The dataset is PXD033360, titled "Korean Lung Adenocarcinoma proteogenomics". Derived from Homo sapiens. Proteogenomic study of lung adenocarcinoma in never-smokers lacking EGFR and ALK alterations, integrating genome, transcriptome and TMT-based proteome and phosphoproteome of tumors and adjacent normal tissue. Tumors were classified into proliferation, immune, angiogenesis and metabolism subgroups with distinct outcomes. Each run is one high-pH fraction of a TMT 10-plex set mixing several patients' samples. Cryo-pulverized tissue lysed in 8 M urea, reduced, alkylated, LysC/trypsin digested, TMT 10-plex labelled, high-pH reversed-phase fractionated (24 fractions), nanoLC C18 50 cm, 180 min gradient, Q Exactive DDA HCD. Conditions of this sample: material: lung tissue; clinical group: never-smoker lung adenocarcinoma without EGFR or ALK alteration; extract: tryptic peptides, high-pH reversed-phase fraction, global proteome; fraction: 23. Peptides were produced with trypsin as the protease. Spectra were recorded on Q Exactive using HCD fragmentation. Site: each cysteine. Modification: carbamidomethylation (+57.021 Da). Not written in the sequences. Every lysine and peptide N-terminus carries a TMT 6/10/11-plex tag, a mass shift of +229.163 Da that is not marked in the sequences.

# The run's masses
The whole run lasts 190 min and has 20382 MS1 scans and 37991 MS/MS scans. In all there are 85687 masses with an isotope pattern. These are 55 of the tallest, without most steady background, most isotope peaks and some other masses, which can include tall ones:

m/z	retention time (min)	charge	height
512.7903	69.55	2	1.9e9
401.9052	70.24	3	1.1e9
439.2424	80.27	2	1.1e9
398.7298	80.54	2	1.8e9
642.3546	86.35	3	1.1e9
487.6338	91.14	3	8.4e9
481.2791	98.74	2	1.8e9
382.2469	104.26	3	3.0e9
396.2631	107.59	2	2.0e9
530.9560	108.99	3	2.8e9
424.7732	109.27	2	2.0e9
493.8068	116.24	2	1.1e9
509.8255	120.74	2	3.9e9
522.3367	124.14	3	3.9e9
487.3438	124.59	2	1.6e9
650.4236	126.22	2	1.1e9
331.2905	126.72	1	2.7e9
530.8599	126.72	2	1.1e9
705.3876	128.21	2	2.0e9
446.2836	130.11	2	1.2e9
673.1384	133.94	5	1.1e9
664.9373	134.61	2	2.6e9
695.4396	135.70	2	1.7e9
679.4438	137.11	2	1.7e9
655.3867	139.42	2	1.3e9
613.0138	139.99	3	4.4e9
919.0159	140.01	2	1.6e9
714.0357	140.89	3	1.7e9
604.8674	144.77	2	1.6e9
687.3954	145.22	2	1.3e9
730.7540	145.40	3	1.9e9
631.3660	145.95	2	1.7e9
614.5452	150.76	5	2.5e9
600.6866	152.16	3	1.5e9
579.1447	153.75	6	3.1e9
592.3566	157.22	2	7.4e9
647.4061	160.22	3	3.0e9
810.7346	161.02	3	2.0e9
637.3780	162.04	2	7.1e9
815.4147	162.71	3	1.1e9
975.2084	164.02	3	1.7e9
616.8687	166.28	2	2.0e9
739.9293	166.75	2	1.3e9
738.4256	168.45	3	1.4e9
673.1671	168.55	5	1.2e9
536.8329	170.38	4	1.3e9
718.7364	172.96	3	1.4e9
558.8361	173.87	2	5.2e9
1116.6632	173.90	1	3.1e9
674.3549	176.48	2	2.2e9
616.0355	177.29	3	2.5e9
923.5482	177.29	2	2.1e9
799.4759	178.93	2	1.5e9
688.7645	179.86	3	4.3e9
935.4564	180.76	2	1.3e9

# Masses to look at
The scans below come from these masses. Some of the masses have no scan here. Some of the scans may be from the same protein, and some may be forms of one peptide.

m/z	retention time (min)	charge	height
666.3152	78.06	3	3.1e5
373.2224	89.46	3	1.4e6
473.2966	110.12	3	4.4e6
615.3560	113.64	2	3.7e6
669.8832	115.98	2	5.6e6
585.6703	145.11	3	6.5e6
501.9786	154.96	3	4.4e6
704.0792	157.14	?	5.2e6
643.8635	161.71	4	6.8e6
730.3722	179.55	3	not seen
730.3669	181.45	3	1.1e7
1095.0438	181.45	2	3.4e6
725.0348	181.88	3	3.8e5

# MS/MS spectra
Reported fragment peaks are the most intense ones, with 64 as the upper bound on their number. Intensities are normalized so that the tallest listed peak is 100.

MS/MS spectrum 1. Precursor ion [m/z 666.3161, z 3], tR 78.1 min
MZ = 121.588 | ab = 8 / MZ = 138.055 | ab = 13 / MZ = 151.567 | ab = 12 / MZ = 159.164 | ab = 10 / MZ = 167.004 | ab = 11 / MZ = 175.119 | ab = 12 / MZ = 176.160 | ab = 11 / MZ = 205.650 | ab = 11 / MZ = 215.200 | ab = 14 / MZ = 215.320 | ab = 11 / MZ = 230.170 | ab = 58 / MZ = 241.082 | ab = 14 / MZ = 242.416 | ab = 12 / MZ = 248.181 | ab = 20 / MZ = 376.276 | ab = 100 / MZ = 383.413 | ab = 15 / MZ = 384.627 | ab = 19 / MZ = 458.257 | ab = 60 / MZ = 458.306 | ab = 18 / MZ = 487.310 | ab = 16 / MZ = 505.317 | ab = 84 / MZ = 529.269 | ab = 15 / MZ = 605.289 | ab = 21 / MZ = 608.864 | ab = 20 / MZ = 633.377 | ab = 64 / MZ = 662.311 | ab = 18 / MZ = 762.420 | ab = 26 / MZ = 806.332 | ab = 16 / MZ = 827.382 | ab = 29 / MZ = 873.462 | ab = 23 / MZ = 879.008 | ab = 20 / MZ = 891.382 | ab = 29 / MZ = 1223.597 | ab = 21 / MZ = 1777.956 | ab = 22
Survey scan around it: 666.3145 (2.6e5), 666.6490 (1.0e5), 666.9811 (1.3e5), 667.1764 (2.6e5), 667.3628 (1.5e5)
What it could be:
* NNM(+15.99)GNDTNEEQEK	0.95
Peak assignments:
y1: 376.276
y2: 505.317
y3: 633.377
b2: 458.257
cleaved tag: 230.170
b6: 891.382
b6-CH4SO: 827.382
y4: 762.420
b3: 605.289
b4: 662.311
y2-H2O: 487.310

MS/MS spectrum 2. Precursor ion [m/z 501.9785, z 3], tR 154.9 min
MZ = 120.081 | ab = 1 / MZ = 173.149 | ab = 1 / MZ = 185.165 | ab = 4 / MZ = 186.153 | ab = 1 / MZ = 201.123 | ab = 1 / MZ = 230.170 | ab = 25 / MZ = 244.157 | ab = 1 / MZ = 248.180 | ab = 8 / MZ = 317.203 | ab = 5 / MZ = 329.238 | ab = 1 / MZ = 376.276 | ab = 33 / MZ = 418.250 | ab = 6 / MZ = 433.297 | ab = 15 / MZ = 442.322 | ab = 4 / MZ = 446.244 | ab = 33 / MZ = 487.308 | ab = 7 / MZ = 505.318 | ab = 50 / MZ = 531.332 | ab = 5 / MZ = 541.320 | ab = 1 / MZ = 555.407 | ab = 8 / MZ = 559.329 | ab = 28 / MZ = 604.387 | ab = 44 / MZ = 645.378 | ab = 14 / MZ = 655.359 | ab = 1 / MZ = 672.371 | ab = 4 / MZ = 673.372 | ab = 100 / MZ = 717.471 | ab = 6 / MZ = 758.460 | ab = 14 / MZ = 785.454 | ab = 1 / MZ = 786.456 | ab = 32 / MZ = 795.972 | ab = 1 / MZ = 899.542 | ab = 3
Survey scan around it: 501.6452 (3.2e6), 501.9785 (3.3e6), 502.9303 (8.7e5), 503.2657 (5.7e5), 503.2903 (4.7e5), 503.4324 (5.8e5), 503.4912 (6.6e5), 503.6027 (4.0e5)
What it could be:
* SELNLLVEK as its M+1 isotope	0.99
Peak assignments:
b4: 673.372
y2: 505.318
y3: 604.387
b2: 446.244
y1: 376.276
b5: 786.456
b3: 559.329
cleaved tag: 230.170
a5: 758.460
a4: 645.378
y2-H2O: 487.308
y4: 717.471
a2: 418.250
b1: 317.203
a3: 531.332
b6: 899.542
y2-H2O(2+): 244.157
b3-H2O: 541.320
b4-H2O: 655.359

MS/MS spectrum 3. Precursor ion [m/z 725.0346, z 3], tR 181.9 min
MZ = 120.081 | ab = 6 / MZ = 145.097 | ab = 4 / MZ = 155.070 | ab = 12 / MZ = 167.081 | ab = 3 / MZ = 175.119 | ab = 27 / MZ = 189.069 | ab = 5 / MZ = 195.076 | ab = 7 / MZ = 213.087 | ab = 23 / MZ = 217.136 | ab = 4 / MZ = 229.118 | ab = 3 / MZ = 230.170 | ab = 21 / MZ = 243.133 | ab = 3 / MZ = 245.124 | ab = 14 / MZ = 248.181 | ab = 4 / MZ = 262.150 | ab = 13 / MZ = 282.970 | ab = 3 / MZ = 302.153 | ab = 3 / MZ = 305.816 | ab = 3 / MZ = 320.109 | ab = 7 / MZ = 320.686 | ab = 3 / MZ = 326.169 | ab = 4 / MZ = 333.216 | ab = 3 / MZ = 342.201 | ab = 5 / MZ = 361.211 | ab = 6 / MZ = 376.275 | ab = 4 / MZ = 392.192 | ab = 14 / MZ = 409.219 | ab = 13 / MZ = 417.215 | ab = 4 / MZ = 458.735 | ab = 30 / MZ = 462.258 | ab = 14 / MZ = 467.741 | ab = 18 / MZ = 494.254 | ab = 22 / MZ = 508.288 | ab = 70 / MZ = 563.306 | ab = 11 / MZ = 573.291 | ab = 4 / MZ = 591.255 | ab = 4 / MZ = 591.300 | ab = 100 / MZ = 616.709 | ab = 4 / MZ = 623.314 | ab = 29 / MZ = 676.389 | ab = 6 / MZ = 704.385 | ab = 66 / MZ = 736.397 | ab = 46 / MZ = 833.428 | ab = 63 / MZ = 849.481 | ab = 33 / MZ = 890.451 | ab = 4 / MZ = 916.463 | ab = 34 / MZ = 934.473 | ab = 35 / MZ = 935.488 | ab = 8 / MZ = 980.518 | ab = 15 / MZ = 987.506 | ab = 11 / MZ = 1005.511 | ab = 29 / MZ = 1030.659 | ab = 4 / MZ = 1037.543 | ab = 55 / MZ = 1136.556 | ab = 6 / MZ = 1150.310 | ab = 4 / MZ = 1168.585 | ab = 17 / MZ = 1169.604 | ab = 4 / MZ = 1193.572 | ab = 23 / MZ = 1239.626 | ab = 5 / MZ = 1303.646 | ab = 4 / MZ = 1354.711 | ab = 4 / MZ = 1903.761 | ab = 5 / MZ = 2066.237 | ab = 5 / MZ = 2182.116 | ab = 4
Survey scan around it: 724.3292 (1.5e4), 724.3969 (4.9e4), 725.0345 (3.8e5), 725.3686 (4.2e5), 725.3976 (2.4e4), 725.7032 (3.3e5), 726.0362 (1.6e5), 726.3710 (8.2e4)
What it could be:
* MTELETAMGMIIDVFSR	0.99
Peak assignments:
b3: 591.300
y4: 508.288
b4: 704.385
b5: 833.428
y9: 1037.543
y6: 736.397
b6: 934.473
b6-H2O: 916.463
y7: 849.481
y5: 623.314
b7: 1005.511
y1: 175.119
b9: 1193.572
cleaved tag: 230.170
y10: 1168.585
y8: 980.518
b2: 462.258
y3-NH3: 392.192
y2-NH3: 245.124
y3: 409.219
y2: 262.150
b7-H2O: 987.506
a3: 563.306
internal-MGM: 320.109
b8: 1136.556
a4: 676.389
immonium F: 120.081
b1: 361.211
internal-MG: 189.069
internal-IID: 342.201
y11: 1239.626
b3-H2O: 573.291
internal-GMI: 302.153
internal-EL: 243.133
internal-ID: 229.118
a1: 333.216

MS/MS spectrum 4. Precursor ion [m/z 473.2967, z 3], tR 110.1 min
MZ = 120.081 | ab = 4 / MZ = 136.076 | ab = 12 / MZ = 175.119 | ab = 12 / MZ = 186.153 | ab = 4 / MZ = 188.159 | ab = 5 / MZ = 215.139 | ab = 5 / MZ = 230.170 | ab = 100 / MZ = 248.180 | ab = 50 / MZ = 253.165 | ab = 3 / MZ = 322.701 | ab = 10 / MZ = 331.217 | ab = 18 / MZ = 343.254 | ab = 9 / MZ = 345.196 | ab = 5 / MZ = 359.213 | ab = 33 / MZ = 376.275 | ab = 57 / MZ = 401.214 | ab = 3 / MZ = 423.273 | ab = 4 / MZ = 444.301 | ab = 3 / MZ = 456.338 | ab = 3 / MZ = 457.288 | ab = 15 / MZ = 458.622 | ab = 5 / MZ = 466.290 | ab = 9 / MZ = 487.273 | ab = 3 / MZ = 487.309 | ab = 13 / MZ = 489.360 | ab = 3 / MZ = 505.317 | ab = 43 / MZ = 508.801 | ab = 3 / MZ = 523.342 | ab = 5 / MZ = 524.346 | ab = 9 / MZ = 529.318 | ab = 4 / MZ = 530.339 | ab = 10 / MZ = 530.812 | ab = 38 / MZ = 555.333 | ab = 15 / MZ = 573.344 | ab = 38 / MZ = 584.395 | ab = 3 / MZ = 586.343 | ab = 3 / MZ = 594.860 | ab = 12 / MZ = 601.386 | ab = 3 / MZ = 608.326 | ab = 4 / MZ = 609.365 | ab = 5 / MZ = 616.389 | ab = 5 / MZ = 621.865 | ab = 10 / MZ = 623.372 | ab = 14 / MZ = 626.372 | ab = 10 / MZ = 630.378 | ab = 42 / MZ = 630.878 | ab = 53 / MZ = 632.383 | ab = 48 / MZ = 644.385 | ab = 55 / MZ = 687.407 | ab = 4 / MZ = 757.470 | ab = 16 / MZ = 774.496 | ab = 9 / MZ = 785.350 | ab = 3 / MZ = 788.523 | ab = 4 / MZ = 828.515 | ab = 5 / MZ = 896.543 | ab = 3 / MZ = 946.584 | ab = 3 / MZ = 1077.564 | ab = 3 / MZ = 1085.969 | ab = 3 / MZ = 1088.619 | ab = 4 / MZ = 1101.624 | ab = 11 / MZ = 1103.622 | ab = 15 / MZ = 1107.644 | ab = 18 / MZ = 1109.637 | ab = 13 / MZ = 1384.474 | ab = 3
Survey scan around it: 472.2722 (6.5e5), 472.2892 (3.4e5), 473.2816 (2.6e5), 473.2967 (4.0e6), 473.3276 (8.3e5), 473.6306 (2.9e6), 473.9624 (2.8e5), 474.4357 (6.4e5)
What it could be:
* ELTALREK	0.99
Peak assignments:
cleaved tag: 230.170
y1: 376.275
b4: 644.385
y2: 505.317
b3: 573.344
b1: 359.213
y3(2+): 331.217
b5: 757.470
b6(2+): 457.288
b3-H2O: 555.333
y2-H2O: 487.309
b4-H2O: 626.372
y7(2+): 530.339
y3-NH3(2+): 322.701
y4: 774.496
y5-NH3: 828.515
a4: 616.389
y5(2+): 423.273
b6-NH3: 896.543
a2: 444.301
y2(2+): 253.165
y6: 946.584

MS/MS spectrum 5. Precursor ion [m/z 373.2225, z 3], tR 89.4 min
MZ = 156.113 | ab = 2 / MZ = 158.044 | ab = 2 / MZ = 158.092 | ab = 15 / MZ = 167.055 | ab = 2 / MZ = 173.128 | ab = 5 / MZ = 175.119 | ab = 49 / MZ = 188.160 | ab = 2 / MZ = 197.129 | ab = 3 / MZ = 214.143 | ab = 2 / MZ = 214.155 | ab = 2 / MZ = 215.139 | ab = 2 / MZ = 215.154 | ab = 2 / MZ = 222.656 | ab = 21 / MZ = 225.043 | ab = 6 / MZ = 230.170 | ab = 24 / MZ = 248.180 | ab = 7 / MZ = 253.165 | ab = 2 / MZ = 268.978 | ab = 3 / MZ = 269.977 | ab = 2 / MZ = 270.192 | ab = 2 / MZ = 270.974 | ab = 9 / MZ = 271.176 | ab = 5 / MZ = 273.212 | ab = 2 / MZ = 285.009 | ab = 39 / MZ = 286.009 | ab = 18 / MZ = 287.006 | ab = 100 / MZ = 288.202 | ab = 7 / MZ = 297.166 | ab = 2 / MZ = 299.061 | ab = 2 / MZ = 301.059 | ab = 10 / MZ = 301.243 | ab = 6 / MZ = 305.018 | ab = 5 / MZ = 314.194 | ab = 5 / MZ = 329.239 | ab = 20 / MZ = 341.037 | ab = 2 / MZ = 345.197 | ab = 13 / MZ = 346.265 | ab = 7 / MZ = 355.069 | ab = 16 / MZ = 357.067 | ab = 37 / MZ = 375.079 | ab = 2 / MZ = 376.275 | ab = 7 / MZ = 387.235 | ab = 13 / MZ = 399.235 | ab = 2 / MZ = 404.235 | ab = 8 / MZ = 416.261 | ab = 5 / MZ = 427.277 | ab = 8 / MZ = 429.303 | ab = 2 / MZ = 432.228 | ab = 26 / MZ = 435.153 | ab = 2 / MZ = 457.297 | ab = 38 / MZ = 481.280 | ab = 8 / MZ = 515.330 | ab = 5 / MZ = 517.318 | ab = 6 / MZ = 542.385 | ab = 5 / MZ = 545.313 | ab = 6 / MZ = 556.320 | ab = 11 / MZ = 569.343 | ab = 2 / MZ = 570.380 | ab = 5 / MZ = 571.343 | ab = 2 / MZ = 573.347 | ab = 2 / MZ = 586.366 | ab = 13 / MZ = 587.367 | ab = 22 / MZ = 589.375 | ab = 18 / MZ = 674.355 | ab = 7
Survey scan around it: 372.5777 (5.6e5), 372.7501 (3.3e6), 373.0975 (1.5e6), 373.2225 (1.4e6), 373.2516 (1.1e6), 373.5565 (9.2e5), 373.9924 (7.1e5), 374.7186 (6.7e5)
What it could be:
* DSIELRR	0.65
Peak assignments:
y1: 175.119
b2: 432.228
cleaved tag: 230.170
y3(2+): 222.656
y1-NH3: 158.092
b1: 345.197
y6(2+): 387.235
y4-NH3: 556.320
a2: 404.235
y3-NH3: 427.277
b4: 674.355
a3: 517.318
b3: 545.313
y2-NH3: 314.194
y4: 573.347
y3-NH3(2+): 214.143
internal-ELR: 399.235

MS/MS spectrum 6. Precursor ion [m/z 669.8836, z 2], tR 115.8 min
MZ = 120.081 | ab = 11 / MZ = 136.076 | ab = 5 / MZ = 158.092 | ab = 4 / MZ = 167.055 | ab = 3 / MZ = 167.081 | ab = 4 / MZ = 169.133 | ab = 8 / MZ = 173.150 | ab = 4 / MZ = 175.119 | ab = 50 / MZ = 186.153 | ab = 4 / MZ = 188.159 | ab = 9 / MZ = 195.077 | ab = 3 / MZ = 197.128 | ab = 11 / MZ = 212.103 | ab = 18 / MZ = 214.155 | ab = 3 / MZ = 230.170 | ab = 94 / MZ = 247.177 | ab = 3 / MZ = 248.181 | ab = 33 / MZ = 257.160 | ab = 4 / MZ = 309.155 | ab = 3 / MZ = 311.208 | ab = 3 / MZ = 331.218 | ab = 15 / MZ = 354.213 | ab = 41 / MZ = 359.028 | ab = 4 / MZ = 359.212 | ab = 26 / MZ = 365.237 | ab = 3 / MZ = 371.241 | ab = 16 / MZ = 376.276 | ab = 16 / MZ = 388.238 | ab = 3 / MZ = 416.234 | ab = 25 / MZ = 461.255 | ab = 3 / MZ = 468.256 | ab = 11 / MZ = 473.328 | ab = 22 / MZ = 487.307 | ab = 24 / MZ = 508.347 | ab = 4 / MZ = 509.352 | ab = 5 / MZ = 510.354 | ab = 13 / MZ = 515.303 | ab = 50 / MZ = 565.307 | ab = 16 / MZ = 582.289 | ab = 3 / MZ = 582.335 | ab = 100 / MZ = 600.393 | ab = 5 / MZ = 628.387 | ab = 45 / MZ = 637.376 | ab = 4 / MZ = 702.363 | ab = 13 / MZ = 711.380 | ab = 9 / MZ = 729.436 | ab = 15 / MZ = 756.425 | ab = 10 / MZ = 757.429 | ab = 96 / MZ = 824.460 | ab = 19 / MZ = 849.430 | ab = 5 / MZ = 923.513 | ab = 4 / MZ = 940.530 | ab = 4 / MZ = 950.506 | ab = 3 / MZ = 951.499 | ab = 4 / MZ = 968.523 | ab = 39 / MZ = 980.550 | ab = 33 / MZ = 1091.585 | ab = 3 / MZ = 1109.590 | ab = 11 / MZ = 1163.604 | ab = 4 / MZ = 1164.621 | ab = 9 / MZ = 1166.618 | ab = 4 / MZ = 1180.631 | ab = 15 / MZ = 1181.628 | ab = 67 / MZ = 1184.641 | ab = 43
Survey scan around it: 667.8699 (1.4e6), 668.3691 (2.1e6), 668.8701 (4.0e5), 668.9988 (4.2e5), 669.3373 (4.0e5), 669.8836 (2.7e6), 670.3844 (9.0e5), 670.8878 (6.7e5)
What it could be:
* EGVLEPNPVR	0.99
Peak assignments:
y5: 582.335
b5: 757.429
cleaved tag: 230.170
y1: 175.119
b3: 515.303
b4: 628.387
y3-NH3: 354.213
b7: 968.523
y9: 980.550
b1: 359.212
b2: 416.234
a3: 487.307
y7: 824.460
internal-PN: 212.103
y3: 371.241
y5-NH3: 565.307
a5: 729.436
a1: 331.218
y4-NH3: 468.256
internal-PV: 197.128
y6: 711.380
internal-PV-CO: 169.133
a4: 600.393
y2-NH3: 257.160
b7-NH3: 951.499
a7: 940.530
y1-NH3: 158.092
internal-PNP: 309.155
b7-H2O: 950.506
a2: 388.238

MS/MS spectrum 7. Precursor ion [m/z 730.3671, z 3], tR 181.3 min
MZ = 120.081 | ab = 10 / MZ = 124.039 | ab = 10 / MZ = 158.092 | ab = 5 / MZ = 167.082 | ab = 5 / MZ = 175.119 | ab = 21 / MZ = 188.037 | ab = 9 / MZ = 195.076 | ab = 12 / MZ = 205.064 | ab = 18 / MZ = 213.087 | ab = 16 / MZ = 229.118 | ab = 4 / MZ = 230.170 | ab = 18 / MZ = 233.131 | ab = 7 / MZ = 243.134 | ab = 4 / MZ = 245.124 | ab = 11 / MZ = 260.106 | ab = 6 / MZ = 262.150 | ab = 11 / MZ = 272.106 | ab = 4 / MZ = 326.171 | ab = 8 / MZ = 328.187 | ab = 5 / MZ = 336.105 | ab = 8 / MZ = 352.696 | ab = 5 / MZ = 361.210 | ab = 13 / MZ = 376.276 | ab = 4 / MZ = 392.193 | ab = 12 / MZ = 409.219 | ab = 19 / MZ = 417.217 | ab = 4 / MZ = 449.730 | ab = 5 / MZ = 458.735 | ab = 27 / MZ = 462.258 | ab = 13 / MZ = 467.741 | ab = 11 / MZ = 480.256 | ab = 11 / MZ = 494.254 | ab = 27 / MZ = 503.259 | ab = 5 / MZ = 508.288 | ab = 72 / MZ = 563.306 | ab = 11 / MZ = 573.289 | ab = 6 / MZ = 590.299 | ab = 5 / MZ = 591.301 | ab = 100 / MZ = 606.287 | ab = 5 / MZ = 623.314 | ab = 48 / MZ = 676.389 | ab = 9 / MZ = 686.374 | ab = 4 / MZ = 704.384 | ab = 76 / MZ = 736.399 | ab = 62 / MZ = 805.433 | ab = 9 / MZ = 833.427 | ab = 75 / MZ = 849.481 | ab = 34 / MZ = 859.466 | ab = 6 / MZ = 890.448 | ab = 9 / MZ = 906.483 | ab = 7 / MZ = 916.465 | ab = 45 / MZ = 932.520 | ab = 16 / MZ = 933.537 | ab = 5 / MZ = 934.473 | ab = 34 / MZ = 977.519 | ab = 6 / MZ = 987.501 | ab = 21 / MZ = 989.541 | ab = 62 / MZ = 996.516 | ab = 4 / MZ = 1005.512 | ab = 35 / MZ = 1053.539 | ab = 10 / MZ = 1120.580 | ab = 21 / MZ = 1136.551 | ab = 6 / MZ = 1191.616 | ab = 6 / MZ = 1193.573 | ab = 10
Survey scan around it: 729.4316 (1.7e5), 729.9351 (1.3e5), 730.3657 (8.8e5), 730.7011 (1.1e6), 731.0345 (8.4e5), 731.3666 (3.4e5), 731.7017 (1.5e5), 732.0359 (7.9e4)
Compared with scan 3, the neutral mass is about 16.00 Da heavier. The peaks in common include scan 3's b9, y1, y2, y3, y4, y5, y6 and y7. Moved by the same mass: scan 3's y8 to 996.516, y9 to 1053.539.
What it could be:
* MTELETAMGM(+15.99)IIDVFSR	0.99
Peak assignments:
b3: 591.301
b4: 704.384
b5: 833.427
y4: 508.288
y9-CH4SO: 989.541
y6: 736.399
y5: 623.314
b6-H2O: 916.465
b7: 1005.512
y7: 849.481
b6: 934.473
y10-CH4SO: 1120.580
b7-H2O: 987.501
y1: 175.119
y3: 409.219
cleaved tag: 230.170
internal-GM(+15.99): 205.064
y8-CH4SO: 932.520
b1: 361.210
b2: 462.258
y3-NH3: 392.193
a3: 563.306
y2-NH3: 245.124
y2: 262.150
b9: 1193.573
y9: 1053.539
immonium F: 120.081
a5: 805.433
a4: 676.389
internal-MGM(+15.99): 336.105
a6: 906.483
y11-CH4SO: 1191.616
a7: 977.519
b8: 1136.551
b3-H2O: 573.289
internal-AMG: 260.106
y1-NH3: 158.092
internal-IDV: 328.187
y5-NH3: 606.287
internal-ID: 229.118
y8: 996.516
internal-EL: 243.134
b4-H2O: 686.374

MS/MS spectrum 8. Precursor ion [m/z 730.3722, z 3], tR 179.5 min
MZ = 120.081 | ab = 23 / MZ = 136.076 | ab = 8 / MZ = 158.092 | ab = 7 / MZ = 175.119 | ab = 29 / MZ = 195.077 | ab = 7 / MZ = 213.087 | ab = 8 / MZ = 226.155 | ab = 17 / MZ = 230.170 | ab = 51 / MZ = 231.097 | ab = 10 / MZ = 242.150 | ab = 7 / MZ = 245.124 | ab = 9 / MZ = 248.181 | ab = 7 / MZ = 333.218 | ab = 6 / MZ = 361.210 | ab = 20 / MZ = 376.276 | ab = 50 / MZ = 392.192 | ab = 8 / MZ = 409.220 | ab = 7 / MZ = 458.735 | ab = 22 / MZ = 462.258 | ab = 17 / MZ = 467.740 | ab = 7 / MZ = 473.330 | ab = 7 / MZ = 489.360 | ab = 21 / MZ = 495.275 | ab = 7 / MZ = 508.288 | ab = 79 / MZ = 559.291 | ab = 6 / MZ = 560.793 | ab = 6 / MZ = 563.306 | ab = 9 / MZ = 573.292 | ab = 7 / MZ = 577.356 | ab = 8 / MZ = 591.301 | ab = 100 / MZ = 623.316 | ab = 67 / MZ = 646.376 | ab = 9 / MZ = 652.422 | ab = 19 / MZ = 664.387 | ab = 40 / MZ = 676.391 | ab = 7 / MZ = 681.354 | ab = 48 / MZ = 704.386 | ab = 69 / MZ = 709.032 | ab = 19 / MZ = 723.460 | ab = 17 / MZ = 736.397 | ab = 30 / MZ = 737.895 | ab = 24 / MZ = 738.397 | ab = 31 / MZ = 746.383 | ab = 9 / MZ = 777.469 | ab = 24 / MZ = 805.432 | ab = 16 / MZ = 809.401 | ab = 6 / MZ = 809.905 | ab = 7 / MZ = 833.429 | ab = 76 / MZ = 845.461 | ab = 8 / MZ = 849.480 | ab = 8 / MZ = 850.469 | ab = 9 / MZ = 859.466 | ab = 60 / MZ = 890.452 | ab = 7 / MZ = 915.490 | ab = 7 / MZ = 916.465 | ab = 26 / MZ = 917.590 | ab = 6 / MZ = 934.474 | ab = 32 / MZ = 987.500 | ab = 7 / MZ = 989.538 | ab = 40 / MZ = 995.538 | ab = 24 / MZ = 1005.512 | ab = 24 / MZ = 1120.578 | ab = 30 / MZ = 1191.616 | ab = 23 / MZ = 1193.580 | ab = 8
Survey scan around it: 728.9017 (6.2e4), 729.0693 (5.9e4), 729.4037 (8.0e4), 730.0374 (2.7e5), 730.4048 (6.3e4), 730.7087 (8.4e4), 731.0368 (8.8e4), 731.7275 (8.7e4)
Same precursor as scan 7, but 2 min earlier. The peaks in common include scan 7's b7, b9, y1, y3, y4, y5, y6 and y7.
What it could be:
* MTELETAMGM(+15.99)IIDVFSR	0.75
* MTELETAM(+15.99)GMIIDVFSR	0.15
The peaks do not settle the modification site.
Peak assignments for the first candidate:
b3: 591.301
y4: 508.288
b5: 833.429
b4: 704.386
y5: 623.316
cleaved tag: 230.170
y9-CH4SO: 989.538
b6: 934.474
y10-CH4SO: 1120.578
y6: 736.397
y1: 175.119
b6-H2O: 916.465
b7: 1005.512
immonium F: 120.081
y11-CH4SO: 1191.616
b1: 361.210
parent-CH4SO(3+): 709.032
b2: 462.258
a5: 805.432
internal-TE: 231.097
a3: 563.306
y2-NH3: 245.124
b9: 1193.580
y3-NH3: 392.192
y7: 849.480
internal-TE-H2O: 213.087
y3: 409.220
b3-H2O: 573.292
b7-H2O: 987.500
y1-NH3: 158.092
a4: 676.391
a1: 333.218

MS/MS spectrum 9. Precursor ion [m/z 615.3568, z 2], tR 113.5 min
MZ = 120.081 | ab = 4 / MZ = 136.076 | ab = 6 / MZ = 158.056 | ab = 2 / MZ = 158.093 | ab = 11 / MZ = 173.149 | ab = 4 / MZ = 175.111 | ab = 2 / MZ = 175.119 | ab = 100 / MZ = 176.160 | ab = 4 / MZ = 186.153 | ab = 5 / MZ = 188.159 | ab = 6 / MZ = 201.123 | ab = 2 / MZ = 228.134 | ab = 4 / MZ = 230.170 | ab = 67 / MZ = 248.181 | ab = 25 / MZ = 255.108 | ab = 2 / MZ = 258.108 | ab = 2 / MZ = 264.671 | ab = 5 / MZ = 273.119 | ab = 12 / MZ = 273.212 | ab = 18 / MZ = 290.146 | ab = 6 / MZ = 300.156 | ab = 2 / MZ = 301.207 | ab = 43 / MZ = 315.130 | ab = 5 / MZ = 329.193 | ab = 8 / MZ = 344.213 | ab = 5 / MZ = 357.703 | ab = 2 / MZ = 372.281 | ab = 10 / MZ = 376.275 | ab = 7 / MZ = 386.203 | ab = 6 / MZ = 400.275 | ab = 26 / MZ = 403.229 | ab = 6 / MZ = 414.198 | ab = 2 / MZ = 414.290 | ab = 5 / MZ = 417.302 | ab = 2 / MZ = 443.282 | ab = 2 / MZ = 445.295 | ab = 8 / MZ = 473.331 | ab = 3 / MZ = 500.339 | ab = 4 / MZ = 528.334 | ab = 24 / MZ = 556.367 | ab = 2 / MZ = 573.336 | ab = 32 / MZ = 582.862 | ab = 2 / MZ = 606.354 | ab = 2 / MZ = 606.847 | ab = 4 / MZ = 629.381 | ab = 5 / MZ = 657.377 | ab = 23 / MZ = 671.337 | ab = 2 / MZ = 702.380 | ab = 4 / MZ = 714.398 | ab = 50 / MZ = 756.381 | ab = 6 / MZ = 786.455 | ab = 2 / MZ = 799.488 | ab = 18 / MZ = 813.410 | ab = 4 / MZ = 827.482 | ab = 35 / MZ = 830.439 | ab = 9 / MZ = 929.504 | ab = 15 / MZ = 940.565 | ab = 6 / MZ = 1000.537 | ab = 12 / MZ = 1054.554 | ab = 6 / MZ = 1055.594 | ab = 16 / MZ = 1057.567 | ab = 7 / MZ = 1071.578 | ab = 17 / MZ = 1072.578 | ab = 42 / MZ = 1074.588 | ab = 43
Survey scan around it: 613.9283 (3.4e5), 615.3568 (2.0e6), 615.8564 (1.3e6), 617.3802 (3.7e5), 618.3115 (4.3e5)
What it could be:
* AVQEGLIDR	0.99
Peak assignments:
y1: 175.119
cleaved tag: 230.170
b5: 714.398
b1: 301.207
b6: 827.482
y5: 573.336
b2: 400.275
b3: 528.334
b4: 657.377
a1: 273.212
a6: 799.488
b8: 1055.594
y8: 929.504
y2-NH3: 273.119
y1-NH3: 158.093
a2: 372.281
y7: 830.439
y3-NH3: 386.203
y2: 290.146
y3: 403.229
b7: 940.565
a4: 629.381
internal-QEG: 315.130
y7-NH3: 813.410
y6: 702.380
parent-NH3(2+): 606.847
internal-VQ: 228.134
a3: 500.339
internal-EGL: 300.156
parent-H2O(2+): 606.354
internal-QE: 258.108
internal-VQEG: 414.198

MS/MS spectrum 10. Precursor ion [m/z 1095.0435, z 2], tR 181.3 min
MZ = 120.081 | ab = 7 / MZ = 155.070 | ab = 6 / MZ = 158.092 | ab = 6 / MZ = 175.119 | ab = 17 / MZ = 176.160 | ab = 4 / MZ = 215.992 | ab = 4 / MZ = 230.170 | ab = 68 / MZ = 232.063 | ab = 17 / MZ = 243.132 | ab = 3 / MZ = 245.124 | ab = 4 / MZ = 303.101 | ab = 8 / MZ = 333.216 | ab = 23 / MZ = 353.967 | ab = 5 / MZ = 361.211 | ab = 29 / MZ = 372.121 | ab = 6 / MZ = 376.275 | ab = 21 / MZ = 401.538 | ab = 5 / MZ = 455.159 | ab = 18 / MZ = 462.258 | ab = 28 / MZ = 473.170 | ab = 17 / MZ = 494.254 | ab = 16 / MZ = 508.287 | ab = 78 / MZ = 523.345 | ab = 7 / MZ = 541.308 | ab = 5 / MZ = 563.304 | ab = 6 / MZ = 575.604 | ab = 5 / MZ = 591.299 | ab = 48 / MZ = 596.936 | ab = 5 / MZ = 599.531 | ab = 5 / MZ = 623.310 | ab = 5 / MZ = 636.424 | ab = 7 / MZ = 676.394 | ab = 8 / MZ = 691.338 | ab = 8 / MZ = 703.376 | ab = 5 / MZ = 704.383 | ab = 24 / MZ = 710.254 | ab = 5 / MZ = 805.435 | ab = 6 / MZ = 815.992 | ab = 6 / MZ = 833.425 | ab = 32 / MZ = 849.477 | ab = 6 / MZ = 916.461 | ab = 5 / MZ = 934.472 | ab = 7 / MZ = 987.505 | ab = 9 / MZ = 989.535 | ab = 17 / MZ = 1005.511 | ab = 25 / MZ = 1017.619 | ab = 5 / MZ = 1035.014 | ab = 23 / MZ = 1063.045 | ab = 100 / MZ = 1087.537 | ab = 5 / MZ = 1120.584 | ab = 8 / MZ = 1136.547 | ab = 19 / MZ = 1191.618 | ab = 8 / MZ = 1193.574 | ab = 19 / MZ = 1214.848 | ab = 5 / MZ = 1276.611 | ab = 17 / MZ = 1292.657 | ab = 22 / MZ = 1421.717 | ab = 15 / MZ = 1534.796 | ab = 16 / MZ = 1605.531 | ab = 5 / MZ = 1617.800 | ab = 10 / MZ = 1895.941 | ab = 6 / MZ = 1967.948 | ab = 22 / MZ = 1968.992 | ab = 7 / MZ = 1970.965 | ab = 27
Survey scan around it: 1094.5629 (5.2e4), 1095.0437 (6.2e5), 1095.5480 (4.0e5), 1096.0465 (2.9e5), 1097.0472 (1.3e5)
The same neutral mass as scan 7, at another charge and at about the same time. The peaks in common include that scan's b6, b7, b8, b9, y1, y4, y5 and y7.
What it could be:
* MTELETAMGM(+15.99)IIDVFSR	0.98
Peak assignments:
parent-CH4SO(2+): 1063.045
y4: 508.287
cleaved tag: 230.170
b3: 591.299
b5: 833.425
b1: 361.211
b2: 462.258
b7: 1005.511
b4: 704.383
a1: 333.216
y12-CH4SO: 1292.657
b8: 1136.547
b9: 1193.574
y9-CH4SO: 989.535
b10-CH4SO: 1276.611
y1: 175.119
y14-CH4SO: 1534.796
b13-CH4SO: 1617.800
b7-H2O: 987.505
y10-CH4SO: 1120.584
y11-CH4SO: 1191.618
b6: 934.472
immonium F: 120.081
y7: 849.477
y1-NH3: 158.092
a5: 805.435
a3: 563.304
b6-H2O: 916.461
y5: 623.310
y2-NH3: 245.124
internal-EL: 243.132

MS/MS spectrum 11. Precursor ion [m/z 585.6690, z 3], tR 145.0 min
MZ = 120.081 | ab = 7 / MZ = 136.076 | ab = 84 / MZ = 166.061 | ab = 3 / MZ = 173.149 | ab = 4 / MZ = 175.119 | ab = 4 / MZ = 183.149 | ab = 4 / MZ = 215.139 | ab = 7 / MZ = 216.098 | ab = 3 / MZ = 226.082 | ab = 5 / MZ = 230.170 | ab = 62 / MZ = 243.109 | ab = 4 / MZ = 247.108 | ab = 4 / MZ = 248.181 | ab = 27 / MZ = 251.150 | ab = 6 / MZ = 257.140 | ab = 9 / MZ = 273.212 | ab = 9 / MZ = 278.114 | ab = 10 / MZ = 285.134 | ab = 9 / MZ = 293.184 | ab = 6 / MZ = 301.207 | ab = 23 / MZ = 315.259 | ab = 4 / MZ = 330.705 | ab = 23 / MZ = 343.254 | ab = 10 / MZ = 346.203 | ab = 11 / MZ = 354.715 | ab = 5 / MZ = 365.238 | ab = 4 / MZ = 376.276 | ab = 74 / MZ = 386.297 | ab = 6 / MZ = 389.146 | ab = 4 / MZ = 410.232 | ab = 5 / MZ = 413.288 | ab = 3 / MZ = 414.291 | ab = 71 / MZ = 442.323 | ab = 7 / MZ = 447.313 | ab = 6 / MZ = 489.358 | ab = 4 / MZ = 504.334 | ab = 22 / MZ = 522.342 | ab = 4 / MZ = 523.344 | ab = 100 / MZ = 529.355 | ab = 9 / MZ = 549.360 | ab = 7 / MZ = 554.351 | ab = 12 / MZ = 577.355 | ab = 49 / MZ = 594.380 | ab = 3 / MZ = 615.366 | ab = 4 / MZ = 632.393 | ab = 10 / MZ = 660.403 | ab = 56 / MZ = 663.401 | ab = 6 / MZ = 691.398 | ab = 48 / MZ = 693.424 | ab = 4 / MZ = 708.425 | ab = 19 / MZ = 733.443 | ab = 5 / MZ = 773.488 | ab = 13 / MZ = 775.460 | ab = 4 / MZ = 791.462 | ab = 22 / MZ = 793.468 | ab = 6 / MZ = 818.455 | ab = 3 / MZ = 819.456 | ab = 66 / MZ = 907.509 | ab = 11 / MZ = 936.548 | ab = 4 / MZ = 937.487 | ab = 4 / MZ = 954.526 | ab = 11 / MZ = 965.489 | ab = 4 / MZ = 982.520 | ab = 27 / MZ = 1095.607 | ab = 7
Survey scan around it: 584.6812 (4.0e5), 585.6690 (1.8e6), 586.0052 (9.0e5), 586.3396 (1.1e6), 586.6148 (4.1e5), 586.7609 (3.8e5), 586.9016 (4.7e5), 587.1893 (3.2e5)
What it could be:
* ALYNQYIHFK	0.99
Peak assignments:
y2: 523.344
immonium Y: 136.076
y1: 376.276
b2: 414.291
b5: 819.456
cleaved tag: 230.170
y3: 660.403
b3: 577.355
b4: 691.398
b6: 982.520
y3(2+): 330.705
b1: 301.207
a5: 791.462
y4: 773.488
a6: 954.526
internal-YN: 278.114
internal-HF: 285.134
a1: 273.212
internal-HF-CO: 257.140
immonium F: 120.081
a3: 549.360
b7: 1095.607
a2: 386.297
a4: 663.401
internal-IH: 251.150
b6-NH3: 965.489
internal-NQ: 243.109
y5: 936.548

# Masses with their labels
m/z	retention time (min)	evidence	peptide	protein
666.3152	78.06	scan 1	NNM(+15.99)GNDTNEEQEK	MACF1
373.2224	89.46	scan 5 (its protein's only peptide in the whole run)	DSIELRR (uncertain)	HECTD3, if the peptide is right (rests on one peptide)
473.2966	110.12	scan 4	ELTALREK	MACF1
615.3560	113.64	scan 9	AVQEGLIDR	MACF1
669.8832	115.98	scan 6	EGVLEPNPVR	CCDC9
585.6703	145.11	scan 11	ALYNQYIHFK	MACF1
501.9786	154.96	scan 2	SELNLLVEK as its M+1 isotope	MACF1
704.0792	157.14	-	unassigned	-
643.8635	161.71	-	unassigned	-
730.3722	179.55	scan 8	MTELETAMGM(+15.99)IIDVFSR (site uncertain)	S100P
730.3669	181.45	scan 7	MTELETAMGM(+15.99)IIDVFSR	S100P
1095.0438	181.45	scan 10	MTELETAMGM(+15.99)IIDVFSR	S100P
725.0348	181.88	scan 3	MTELETAMGMIIDVFSR	S100P

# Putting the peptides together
- Scans 1, 2, 4, 9 and 11: 5 peptides of Microtubule-actin cross-linking factor 1, isoforms 1/2/3/4/5 (MACF1, Q9UPN3). These scans cover residues 351-360, 1133-1141, 1756-1764, 2905-2917 and 3695-3702 of its 7388 residues.